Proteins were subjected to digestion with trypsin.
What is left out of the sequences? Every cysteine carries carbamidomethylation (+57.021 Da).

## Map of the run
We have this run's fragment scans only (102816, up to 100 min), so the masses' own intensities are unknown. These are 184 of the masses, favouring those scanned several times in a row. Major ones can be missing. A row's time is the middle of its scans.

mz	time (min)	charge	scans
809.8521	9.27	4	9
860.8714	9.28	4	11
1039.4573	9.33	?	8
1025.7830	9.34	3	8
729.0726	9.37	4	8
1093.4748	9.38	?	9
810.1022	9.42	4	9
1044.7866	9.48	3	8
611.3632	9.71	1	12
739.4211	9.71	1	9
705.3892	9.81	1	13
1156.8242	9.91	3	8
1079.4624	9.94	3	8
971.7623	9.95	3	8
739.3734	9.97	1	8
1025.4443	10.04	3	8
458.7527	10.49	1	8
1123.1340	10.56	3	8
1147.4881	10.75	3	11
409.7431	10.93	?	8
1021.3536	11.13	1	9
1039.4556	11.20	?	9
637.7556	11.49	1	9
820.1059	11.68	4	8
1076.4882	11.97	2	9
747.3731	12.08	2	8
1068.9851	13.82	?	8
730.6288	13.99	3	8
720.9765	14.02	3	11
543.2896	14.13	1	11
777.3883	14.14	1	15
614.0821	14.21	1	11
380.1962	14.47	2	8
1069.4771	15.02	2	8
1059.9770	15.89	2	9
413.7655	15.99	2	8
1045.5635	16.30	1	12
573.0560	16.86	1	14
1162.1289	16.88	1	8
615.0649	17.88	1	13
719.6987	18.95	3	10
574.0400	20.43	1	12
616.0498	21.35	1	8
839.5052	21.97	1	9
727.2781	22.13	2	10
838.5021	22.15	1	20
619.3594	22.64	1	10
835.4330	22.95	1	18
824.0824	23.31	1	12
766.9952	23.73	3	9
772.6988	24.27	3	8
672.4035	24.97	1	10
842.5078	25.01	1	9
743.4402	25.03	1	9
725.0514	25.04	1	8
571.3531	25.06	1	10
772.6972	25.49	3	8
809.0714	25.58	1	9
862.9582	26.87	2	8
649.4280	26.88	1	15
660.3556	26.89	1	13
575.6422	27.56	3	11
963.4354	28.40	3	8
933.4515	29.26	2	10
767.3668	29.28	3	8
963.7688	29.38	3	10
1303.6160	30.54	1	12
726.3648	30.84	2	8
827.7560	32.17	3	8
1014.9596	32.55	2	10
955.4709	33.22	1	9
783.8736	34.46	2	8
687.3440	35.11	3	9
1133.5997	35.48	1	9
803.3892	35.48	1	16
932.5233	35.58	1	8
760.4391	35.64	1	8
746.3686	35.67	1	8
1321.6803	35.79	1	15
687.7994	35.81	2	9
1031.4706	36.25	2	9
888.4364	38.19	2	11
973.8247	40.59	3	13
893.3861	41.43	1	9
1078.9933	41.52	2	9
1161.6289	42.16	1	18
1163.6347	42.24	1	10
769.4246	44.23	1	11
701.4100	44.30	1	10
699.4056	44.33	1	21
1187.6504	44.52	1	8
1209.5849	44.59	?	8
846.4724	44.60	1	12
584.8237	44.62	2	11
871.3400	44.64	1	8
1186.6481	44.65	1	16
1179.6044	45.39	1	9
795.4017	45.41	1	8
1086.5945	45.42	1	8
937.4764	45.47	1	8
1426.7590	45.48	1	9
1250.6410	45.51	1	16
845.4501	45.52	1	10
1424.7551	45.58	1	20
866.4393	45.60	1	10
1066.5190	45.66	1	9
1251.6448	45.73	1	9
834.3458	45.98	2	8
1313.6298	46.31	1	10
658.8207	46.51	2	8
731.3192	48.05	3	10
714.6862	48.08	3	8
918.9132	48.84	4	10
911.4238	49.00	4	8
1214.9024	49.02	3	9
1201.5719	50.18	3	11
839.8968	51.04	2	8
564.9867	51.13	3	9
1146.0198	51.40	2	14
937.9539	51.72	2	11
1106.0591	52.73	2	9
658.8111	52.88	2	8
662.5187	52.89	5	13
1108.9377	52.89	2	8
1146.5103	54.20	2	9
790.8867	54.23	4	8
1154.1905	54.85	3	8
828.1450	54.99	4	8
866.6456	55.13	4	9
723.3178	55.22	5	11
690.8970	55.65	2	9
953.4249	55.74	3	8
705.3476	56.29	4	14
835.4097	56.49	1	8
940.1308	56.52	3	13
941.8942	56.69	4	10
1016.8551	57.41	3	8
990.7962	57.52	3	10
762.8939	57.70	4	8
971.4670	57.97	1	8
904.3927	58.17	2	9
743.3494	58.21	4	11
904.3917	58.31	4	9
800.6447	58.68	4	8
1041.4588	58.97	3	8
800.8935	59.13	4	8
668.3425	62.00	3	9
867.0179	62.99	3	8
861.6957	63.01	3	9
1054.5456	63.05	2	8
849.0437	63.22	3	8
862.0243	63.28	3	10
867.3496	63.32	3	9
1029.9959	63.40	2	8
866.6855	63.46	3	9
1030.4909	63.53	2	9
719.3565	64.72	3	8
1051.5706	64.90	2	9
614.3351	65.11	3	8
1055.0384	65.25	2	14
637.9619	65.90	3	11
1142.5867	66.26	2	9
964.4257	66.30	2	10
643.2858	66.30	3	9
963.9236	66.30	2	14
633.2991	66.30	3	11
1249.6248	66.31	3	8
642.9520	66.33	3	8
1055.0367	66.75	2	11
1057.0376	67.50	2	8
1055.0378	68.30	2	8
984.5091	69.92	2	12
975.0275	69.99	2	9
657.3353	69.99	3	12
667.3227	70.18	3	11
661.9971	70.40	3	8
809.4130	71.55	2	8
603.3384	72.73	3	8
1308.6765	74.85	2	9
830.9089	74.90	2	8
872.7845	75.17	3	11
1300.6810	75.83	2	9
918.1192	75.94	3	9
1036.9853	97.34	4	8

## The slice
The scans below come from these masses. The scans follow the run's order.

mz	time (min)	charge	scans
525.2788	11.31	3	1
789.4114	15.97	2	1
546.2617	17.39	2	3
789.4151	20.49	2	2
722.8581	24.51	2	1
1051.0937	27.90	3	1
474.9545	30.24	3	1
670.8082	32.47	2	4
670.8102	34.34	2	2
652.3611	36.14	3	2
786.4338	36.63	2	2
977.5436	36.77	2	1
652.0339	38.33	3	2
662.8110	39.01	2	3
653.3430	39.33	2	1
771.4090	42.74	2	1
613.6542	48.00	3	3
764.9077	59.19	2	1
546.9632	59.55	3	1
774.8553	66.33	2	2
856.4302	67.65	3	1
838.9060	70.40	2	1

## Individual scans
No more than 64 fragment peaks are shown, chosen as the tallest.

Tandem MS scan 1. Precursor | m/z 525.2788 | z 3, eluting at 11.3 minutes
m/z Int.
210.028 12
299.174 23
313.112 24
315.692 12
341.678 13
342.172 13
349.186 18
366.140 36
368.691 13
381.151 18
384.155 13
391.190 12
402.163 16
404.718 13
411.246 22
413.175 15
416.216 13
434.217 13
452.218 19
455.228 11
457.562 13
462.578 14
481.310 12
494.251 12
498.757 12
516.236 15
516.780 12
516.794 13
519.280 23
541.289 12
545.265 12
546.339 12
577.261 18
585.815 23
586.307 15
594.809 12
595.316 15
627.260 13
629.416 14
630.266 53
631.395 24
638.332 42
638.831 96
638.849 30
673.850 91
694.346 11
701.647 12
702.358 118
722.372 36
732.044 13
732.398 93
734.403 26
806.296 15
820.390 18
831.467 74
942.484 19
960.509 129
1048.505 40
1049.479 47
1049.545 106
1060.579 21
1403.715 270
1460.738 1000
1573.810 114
Peptide: IGGASEVEVGEKKDR
Probability correct: 99%
Matched peaks: 1460.738 = y14 | 1403.715 = y13 | 960.509 = y8 | 702.358 = y13^2 | 1573.810 = parent | 732.398 = y6 | 673.850 = y12^2 | 831.467 = y7 | 638.332 = y11^2 | 299.174 = b4 | 519.280 = parent-H2O^3 | 585.815 = y10-H2O^2 | 942.484 = y8-H2O | 586.307 = y10-NH3^2 | 595.316 = y10^2 isotope | 594.809 = y10^2 | 546.339 = y4

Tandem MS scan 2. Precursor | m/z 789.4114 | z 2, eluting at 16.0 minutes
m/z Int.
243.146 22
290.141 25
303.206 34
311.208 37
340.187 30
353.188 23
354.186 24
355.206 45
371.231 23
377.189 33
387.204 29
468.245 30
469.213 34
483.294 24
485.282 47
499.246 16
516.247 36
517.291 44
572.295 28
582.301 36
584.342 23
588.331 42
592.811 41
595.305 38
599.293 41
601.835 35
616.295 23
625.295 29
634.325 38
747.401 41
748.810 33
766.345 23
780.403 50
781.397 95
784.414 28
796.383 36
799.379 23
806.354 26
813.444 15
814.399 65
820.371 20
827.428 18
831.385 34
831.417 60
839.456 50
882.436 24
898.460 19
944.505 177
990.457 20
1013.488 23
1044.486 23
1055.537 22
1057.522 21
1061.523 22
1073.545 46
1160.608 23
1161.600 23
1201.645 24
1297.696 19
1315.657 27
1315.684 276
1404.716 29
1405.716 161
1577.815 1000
Peptide: YVNKEIQN(deam)AVN(deam)GVK
Probability correct: 75%
Other possibilities: YVNKEIQ(deam)NAVN(deam)GVK (confidence 25%)
Matched peaks for the first candidate: 1577.815 = parent | 1315.684 = y12 | 944.505 = y9 | 814.399 = y8-NH3 | 831.417 = y8 | 780.403 = parent-H2O^2 | 1073.545 = y10 | 517.291 = y5 | 588.331 = y6 | 592.811 = y11-NH3^2 | 747.401 = b6 | 634.325 = b5 | 303.206 = y3 | 377.189 = b3 | 572.295 = b10-NH3^2 | 1201.645 = y11 | 371.231 = int KEI | 1160.608 = b10 | 1044.486 = b9-NH3 | 1055.537 = y10-H2O | 1061.523 = b9 | 1297.696 = y12-H2O

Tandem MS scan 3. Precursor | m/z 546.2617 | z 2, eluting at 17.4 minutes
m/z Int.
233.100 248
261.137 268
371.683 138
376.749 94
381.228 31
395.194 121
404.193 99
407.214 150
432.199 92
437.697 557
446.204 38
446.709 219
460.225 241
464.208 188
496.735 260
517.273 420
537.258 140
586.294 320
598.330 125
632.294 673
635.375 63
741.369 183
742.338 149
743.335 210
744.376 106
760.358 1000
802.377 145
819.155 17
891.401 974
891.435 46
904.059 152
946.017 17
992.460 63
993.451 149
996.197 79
Peptide: SPFQPADSSR
Probability correct: 65%
Matched peaks: 760.358 = y7 | 632.294 = y6 | 460.225 = b4 | 743.335 = b7 | 464.208 = y4 | 742.338 = y7-H2O | 537.258 = parent-H2O^2 | 371.683 = y7-H2O^2 | 446.204 = y4-H2O

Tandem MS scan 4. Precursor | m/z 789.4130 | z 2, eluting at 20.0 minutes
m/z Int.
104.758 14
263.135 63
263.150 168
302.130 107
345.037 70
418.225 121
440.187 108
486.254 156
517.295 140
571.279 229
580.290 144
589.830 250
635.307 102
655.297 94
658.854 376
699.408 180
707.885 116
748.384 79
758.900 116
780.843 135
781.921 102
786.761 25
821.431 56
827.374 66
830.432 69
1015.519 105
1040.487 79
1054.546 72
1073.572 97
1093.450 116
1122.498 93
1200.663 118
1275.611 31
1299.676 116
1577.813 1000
Peptide: YVN(deam)KEIQNAVN(deam)GVK
Probability correct: 99%
Matched peaks: 1577.813 = parent | 517.295 = y5 | 418.225 = y4 | 1200.663 = y11 | 707.885 = y13^2 | 635.307 = b5 | 748.384 = b6 | 1054.546 = y10-H2O | 830.432 = y8 | 263.135 = b2 | 1275.611 = b11

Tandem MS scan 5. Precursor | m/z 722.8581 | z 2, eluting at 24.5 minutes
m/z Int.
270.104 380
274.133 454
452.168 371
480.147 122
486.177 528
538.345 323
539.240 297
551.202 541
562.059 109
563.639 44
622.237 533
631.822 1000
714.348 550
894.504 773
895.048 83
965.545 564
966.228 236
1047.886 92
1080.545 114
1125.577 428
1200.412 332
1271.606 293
Peptide: (pyro)-QAHCAAVGEHLLR
Probability correct: 99%
Matched peaks: 631.822 = y11^2 | 894.504 = y8 | 965.545 = y9 | 714.348 = parent-NH3^2 | 551.202 = b5 | 622.237 = b6 | 1125.577 = y10 | 538.345 = y4

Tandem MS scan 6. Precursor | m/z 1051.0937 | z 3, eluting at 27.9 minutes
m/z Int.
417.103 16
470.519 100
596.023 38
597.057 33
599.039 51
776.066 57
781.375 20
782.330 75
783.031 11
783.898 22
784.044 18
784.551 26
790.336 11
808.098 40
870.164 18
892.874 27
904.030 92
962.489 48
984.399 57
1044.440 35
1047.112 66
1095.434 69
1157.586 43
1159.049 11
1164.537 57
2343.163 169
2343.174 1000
Peptide: none found

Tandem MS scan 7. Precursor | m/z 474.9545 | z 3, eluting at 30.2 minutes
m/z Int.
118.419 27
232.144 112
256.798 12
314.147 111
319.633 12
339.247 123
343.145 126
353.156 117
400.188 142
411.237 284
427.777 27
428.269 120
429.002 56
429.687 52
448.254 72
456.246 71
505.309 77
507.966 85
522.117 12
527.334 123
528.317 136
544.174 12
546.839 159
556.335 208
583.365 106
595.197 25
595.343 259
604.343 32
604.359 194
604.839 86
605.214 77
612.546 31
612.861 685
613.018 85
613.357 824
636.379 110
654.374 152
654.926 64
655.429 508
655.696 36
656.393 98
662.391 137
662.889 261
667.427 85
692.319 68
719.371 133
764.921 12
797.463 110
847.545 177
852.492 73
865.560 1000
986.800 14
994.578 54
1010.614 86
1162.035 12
Peptide: VVNTGSPIKVPVGR
Probability correct: 99%
Matched peaks: 865.560 = y8 | 613.357 = y12^2 isotope | 612.861 = y12^2 | 655.429 = y6 | 411.237 = y4-NH3 | 546.839 = y11-H2O^2 | 662.391 = y13^2 | 527.334 = y5 | 428.269 = y4 | 232.144 = y2 | 505.309 = y10^2 | 604.343 = y12-NH3^2

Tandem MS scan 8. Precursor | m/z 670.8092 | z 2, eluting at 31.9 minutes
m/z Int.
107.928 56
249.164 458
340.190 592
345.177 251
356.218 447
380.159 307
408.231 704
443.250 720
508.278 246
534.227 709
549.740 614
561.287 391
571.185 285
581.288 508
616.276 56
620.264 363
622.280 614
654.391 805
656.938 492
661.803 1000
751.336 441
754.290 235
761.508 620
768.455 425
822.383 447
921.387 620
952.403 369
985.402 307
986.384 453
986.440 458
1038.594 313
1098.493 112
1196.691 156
Peptide: ELLSM(ox)EEMNTK
Probability correct: 98%
Matched peaks: 661.803 = parent-H2O^2 | 443.250 = b4 | 549.740 = y9^2 | 622.280 = y5 | 356.218 = b3 | 751.336 = y6 | 985.402 = y8 | 345.177 = y3-NH3 | 1098.493 = y9

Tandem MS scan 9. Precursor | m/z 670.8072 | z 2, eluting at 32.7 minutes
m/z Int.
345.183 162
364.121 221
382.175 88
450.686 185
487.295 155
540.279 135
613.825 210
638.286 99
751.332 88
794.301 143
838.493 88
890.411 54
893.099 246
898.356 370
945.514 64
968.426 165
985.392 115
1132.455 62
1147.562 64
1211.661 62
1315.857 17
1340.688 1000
Peptide: ELLSM(ox)EEMNTK
Probability correct: 50%
Other possibilities: ELLSMEEM(ox)NTK (confidence 40%)
Matched peaks for the first candidate: 898.356 = y7 | 345.183 = y3-NH3 | 985.392 = y8 | 751.332 = y6 | 1147.562 = y10-CH4SO

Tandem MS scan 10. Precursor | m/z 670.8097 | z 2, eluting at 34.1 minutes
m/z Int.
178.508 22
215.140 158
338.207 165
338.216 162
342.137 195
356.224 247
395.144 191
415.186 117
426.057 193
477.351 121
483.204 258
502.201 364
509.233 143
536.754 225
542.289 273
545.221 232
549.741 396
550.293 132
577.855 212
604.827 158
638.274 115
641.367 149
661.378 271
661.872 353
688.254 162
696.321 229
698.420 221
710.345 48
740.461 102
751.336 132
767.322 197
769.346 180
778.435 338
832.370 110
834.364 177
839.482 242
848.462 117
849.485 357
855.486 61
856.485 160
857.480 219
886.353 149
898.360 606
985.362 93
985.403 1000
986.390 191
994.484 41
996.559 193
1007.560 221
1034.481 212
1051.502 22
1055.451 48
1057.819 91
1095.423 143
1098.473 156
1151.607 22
The same precursor as scan 8, but 2 min later. A modification may sit on another residue here, which would move the fragments between the two sites. Recurring here: that scan's y8, y9 and y9^2.
Peptide: ELLSMEEM(ox)NTK
Probability correct: 99%
Matched peaks: 985.403 = y8 | 898.360 = y7 | 549.741 = y9^2 | 1034.481 = y9-CH4SO | 767.322 = y6 | 834.364 = y7-CH4SO | 338.207 = b3-H2O | 215.140 = a2 | 1098.473 = y9 | 509.233 = y4 | 638.274 = y5 | 832.370 = b7

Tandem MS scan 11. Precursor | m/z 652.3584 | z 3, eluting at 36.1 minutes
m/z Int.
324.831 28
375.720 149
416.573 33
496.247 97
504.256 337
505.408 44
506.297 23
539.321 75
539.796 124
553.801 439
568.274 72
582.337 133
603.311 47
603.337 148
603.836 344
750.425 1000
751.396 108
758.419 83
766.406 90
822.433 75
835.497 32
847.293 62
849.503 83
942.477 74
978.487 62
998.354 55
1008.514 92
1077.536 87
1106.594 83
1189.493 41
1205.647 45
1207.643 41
Peptide: KPDVPVN(deam)AGQVVPAPPAAAR
Probability correct: 85%
Matched peaks: 750.425 = y8 | 553.801 = b11^2 | 504.256 = b10^2 | 375.720 = y8^2 | 603.337 = b12^2 | 582.337 = y6 | 751.396 = b7 | 758.419 = y16^2 | 849.503 = y9 | 1106.594 = b11 | 822.433 = b8 | 568.274 = int PVN(deam)AGQ | 1205.647 = b12

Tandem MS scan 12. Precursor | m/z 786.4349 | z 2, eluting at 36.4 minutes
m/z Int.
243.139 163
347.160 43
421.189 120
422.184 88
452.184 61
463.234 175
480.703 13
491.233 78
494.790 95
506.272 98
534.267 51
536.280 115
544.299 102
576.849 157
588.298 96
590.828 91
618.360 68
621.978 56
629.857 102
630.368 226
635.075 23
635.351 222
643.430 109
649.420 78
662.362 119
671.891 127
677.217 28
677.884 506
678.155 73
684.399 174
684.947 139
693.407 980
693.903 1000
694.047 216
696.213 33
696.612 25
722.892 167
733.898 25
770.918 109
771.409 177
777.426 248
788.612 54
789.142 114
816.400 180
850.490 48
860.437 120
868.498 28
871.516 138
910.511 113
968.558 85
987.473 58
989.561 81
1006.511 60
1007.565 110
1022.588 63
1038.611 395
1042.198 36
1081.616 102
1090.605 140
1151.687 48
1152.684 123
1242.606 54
Peptide: none found

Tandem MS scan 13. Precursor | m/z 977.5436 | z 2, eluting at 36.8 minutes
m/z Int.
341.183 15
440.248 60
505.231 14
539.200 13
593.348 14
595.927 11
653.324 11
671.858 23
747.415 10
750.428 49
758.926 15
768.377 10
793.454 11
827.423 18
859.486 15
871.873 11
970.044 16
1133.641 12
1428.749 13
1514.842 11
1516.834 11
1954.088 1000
Peptide: KPDVPVNAGQVVPAPPAAAR
Probability correct: 60%
Matched peaks: 1954.088 = parent | 440.248 = b4 | 750.428 = b7 | 341.183 = b3 | 1133.641 = y12 | 1514.842 = y16

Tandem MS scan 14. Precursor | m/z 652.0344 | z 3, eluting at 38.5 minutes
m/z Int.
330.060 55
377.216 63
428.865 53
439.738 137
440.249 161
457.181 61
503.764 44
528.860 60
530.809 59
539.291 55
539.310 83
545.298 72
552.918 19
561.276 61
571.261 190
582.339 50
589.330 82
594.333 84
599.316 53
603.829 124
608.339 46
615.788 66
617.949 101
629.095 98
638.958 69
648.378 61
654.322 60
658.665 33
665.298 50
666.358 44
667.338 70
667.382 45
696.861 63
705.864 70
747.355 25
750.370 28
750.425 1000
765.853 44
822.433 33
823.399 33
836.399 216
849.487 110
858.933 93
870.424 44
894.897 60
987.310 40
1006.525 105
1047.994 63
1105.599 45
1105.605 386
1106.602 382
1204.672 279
Against scan 11, the neutral mass is about 0.97 Da lighter. Recurring here: that scan's y6 and y9. Shifted by that mass, divided by the ion's charge: scan 11's b7 to 750.425, b10^2 to 503.764, b11 to 1105.599, b12 to 1204.672.
Peptide: KPDVPVNAGQVVPAPPAAAR
Probability correct: 90%
Matched peaks: 750.425 = b7 | 1204.672 = b12 | 440.249 = b4 | 439.738 = b9^2 | 849.487 = y9 | 1006.525 = b10 | 594.333 = b12-NH3^2 | 582.339 = y6 | 1105.599 = b11 | 503.764 = b10^2

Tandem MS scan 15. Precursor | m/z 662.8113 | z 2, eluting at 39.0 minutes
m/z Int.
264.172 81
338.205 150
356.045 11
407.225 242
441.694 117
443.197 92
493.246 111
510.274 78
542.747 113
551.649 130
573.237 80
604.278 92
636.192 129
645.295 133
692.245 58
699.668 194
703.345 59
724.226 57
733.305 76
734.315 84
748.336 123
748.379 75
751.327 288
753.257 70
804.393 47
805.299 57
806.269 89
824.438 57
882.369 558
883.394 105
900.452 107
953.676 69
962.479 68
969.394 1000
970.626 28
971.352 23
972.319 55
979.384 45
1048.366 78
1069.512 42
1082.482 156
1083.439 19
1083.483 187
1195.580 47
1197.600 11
Relative to scan 8, this peptide measures about 16.00 Da lighter. The peaks in common include that scan's y6. Shifted by that mass: that scan's y8 to 969.394, y9 to 1082.482.
Peptide: ELLSMEEMNTK
Probability correct: 99%
Matched peaks: 969.394 = y8 | 882.369 = y7 | 751.327 = y6 | 1083.483 = y9 isotope | 1082.482 = y9 | 338.205 = b3-H2O | 441.694 = y7^2 | 493.246 = y4 | 604.278 = y5-H2O | 734.315 = y6-NH3 | 733.305 = y6-H2O | 703.345 = b6 | 1195.580 = y10

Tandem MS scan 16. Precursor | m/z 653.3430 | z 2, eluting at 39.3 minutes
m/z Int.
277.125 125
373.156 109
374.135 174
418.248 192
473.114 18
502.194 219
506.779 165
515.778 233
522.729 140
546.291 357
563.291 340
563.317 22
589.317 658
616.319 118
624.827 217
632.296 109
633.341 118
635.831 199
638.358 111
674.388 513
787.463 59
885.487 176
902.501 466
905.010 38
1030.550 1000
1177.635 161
Peptide: GAFQDLKELER
Probability correct: 99%
Matched peaks: 1030.550 = y8 | 589.317 = y9^2 | 674.388 = y5 | 902.501 = y7 | 546.291 = y4 | 515.778 = y8^2 | 502.194 = b5-NH3 | 624.827 = y10^2 | 506.779 = y8-H2O^2 | 1177.635 = y9 | 616.319 = y10-NH3^2 | 632.296 = b6 | 787.463 = y6

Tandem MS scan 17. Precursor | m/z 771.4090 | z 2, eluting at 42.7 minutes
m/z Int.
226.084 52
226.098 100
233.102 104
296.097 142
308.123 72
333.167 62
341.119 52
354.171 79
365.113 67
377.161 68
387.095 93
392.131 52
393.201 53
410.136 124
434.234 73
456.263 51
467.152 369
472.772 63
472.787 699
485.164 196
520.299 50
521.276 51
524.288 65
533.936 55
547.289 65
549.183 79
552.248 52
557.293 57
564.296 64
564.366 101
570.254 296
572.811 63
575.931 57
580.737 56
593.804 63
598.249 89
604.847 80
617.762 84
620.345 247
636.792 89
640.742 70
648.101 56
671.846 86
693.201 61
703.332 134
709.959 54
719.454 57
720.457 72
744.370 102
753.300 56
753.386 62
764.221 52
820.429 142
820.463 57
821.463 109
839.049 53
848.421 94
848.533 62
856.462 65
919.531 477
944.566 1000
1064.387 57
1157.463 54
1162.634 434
Peptide: (pyro)-QDNSGIPQGVFIKR
Probability correct: 60%
Matched peaks: 944.566 = y8 | 472.787 = y8^2 | 467.152 = b5-H2O | 570.254 = a6 | 485.164 = b5 | 410.136 = b4-H2O | 598.249 = b6 | 719.454 = y6

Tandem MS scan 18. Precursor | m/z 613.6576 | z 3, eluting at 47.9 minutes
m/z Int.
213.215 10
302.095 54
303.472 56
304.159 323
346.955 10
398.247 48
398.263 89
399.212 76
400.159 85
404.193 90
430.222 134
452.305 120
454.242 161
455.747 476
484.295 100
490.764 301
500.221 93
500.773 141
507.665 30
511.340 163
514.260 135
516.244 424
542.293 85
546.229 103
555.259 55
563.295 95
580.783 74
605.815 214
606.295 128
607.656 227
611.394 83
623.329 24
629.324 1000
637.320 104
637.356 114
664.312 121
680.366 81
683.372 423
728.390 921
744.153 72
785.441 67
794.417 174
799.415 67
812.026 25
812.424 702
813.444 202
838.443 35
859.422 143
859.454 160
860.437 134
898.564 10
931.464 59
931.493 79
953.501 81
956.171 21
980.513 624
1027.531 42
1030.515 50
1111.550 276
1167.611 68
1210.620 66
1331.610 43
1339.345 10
Peptide: RQILGDEPAMVLPDER
Probability correct: 99%
Matched peaks: 629.324 = y5 | 728.390 = y6 | 812.424 = b7 | 980.513 = b9 | 516.244 = y4 | 683.372 = b6 | 304.159 = y2 | 490.764 = b9^2 | 1111.550 = b10 | 607.656 = parent-H2O^3 | 605.815 = b11^2 | 794.417 = b7-H2O | 511.340 = b4 | 859.422 = y7 | 514.260 = y9^2 | 430.222 = y7^2 | 1210.620 = b11 | 302.095 = int GDE | 398.247 = b3 | 1027.531 = y9

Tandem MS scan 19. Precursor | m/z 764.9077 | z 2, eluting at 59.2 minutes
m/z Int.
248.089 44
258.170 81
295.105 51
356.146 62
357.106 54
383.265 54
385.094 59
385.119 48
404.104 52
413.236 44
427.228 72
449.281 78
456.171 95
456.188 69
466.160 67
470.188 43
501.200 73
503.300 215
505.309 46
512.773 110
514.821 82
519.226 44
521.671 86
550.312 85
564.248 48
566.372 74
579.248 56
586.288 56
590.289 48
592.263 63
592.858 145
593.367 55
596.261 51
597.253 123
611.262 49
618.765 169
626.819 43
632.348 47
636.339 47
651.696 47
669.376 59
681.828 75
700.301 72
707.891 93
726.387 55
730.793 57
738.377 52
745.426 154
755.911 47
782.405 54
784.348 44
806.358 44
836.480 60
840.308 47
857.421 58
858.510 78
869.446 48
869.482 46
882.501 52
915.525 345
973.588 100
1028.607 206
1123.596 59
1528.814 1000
Peptide: DNN(deam)GVIGLLEPMKK
Probability correct: 85%
Other possibilities: DN(deam)NGVIGLLEPMKK (confidence 10%)
Matched peaks for the first candidate: 915.525 = y8 | 503.300 = y4 | 1028.607 = y9 | 745.426 = y6 | 592.858 = y11^2 | 597.253 = b6-NH3 | 514.821 = y9^2 | 858.510 = y7 | 501.200 = b5 | 385.094 = b4-NH3 | 383.265 = int VIGL | 596.261 = b6-H2O | 632.348 = y5 | 755.911 = parent-H2O^2 | 413.236 = int GLLE

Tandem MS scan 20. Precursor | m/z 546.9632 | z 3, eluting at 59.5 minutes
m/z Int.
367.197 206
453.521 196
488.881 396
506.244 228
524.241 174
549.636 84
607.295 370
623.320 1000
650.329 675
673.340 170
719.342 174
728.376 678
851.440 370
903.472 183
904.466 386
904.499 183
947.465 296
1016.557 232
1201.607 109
Peptide: ALVGPHAAADIVDSFR
Probability correct: 90%
Matched peaks: 623.320 = y5 | 904.466 = y8-H2O | 851.440 = y7 | 1016.557 = b11 | 506.244 = y4-H2O | 903.472 = b10 | 524.241 = y4 | 1201.607 = y11

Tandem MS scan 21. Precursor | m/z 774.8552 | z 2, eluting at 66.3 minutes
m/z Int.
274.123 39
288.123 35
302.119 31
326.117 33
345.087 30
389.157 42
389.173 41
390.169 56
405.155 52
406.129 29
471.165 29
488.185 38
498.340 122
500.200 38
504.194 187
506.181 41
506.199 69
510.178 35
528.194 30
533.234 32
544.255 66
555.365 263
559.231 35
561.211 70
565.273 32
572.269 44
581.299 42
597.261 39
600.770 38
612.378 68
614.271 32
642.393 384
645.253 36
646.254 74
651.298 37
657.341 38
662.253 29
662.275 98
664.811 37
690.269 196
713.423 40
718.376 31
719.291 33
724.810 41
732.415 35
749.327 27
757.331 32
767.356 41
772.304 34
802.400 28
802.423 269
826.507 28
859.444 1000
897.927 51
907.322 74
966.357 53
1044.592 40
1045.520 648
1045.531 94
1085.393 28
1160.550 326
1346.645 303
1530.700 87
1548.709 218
Peptide: MAWDWGCSGPILR
Probability correct: 99%
Matched peaks: 859.444 = y8 | 1045.520 = y9 | 642.393 = y6 | 1160.550 = y10 | 802.423 = y7 | 555.365 = y5 | 1548.709 = parent | 690.269 = b5 | 504.194 = b4 | 498.340 = y4 | 662.275 = a5 | 907.322 = b7 | 572.269 = y10-NH3^2 | 664.811 = y11-H2O^2 | 559.231 = int AWDW

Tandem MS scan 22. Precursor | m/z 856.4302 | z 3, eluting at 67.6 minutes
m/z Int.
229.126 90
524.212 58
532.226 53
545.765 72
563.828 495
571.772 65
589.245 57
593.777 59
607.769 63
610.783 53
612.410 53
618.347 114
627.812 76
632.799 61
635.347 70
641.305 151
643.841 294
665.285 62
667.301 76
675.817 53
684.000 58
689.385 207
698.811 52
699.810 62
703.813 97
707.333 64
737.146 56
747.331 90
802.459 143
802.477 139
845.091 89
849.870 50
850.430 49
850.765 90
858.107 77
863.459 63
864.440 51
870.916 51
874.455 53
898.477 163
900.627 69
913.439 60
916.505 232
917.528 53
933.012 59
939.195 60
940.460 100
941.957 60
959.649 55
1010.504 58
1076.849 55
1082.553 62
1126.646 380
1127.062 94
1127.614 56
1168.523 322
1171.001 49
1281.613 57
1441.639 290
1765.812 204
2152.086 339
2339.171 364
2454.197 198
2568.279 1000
Peptide: LDSTDGNAGHSLLCPINLAIVSGDK
Probability correct: 99%
Matched peaks: 563.828 = y11^2 | 1126.646 = y11 | 2339.171 = y23 | 1168.523 = b12 | 643.841 = y12^2 | 1441.639 = b14 | 916.505 = y9 | 689.385 = y7 | 1765.812 = b17 | 2454.197 = y24 | 641.305 = b13^2 | 802.459 = y8 | 618.347 = y6 | 850.765 = parent-NH3^3 | 632.799 = b13-NH3^2 | 933.012 = y18^2 | 589.245 = b6 | 1281.613 = b13 | 532.226 = b5 | 850.430 = parent-H2O^3

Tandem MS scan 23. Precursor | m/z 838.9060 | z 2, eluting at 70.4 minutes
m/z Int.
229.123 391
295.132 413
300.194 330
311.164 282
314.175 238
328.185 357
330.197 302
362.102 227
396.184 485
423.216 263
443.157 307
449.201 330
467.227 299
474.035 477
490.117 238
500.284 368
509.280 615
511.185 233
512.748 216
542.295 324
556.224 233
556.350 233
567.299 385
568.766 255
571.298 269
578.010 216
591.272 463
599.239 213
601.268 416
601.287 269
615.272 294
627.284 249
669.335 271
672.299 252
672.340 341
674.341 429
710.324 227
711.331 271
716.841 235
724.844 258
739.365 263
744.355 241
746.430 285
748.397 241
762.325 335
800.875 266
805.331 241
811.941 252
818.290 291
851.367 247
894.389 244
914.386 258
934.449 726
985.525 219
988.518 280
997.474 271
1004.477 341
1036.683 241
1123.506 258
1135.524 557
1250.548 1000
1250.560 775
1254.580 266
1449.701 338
Peptide: DLVVDMANFYAQYK
Probability correct: 99%
Matched peaks: 1250.548 = y10 | 509.280 = y4 | 1135.524 = y9 | 328.185 = b3 | 672.340 = y5 | 1004.477 = y8 | 300.194 = a3 | 467.227 = y7^2 | 724.844 = y12^2 | 744.355 = b7

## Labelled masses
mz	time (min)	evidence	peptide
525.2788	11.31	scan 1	IGGASEVEVGEKKDR
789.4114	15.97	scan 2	YVNKEIQN(deam)AVN(deam)GVK (site uncertain)
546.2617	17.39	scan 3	SPFQPADSSR (uncertain)
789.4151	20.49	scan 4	YVN(deam)KEIQNAVN(deam)GVK
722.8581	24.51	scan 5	(pyro)-QAHCAAVGEHLLR
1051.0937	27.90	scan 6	unknown
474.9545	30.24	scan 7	VVNTGSPIKVPVGR
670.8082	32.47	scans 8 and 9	ELLSM(ox)EEMNTK
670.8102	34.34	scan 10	ELLSMEEM(ox)NTK
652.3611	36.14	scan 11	KPDVPVN(deam)AGQVVPAPPAAAR
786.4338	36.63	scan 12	unknown
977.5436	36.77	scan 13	KPDVPVNAGQVVPAPPAAAR (uncertain)
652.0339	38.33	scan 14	KPDVPVNAGQVVPAPPAAAR
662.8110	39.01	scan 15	ELLSMEEMNTK
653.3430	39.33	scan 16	GAFQDLKELER
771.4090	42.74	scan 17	(pyro)-QDNSGIPQGVFIKR (uncertain)
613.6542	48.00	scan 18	RQILGDEPAMVLPDER
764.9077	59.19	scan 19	DNN(deam)GVIGLLEPMKK (site uncertain)
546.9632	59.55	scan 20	ALVGPHAAADIVDSFR
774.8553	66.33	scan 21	MAWDWGCSGPILR
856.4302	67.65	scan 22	LDSTDGNAGHSLLCPINLAIVSGDK
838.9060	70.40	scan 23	DLVVDMANFYAQYK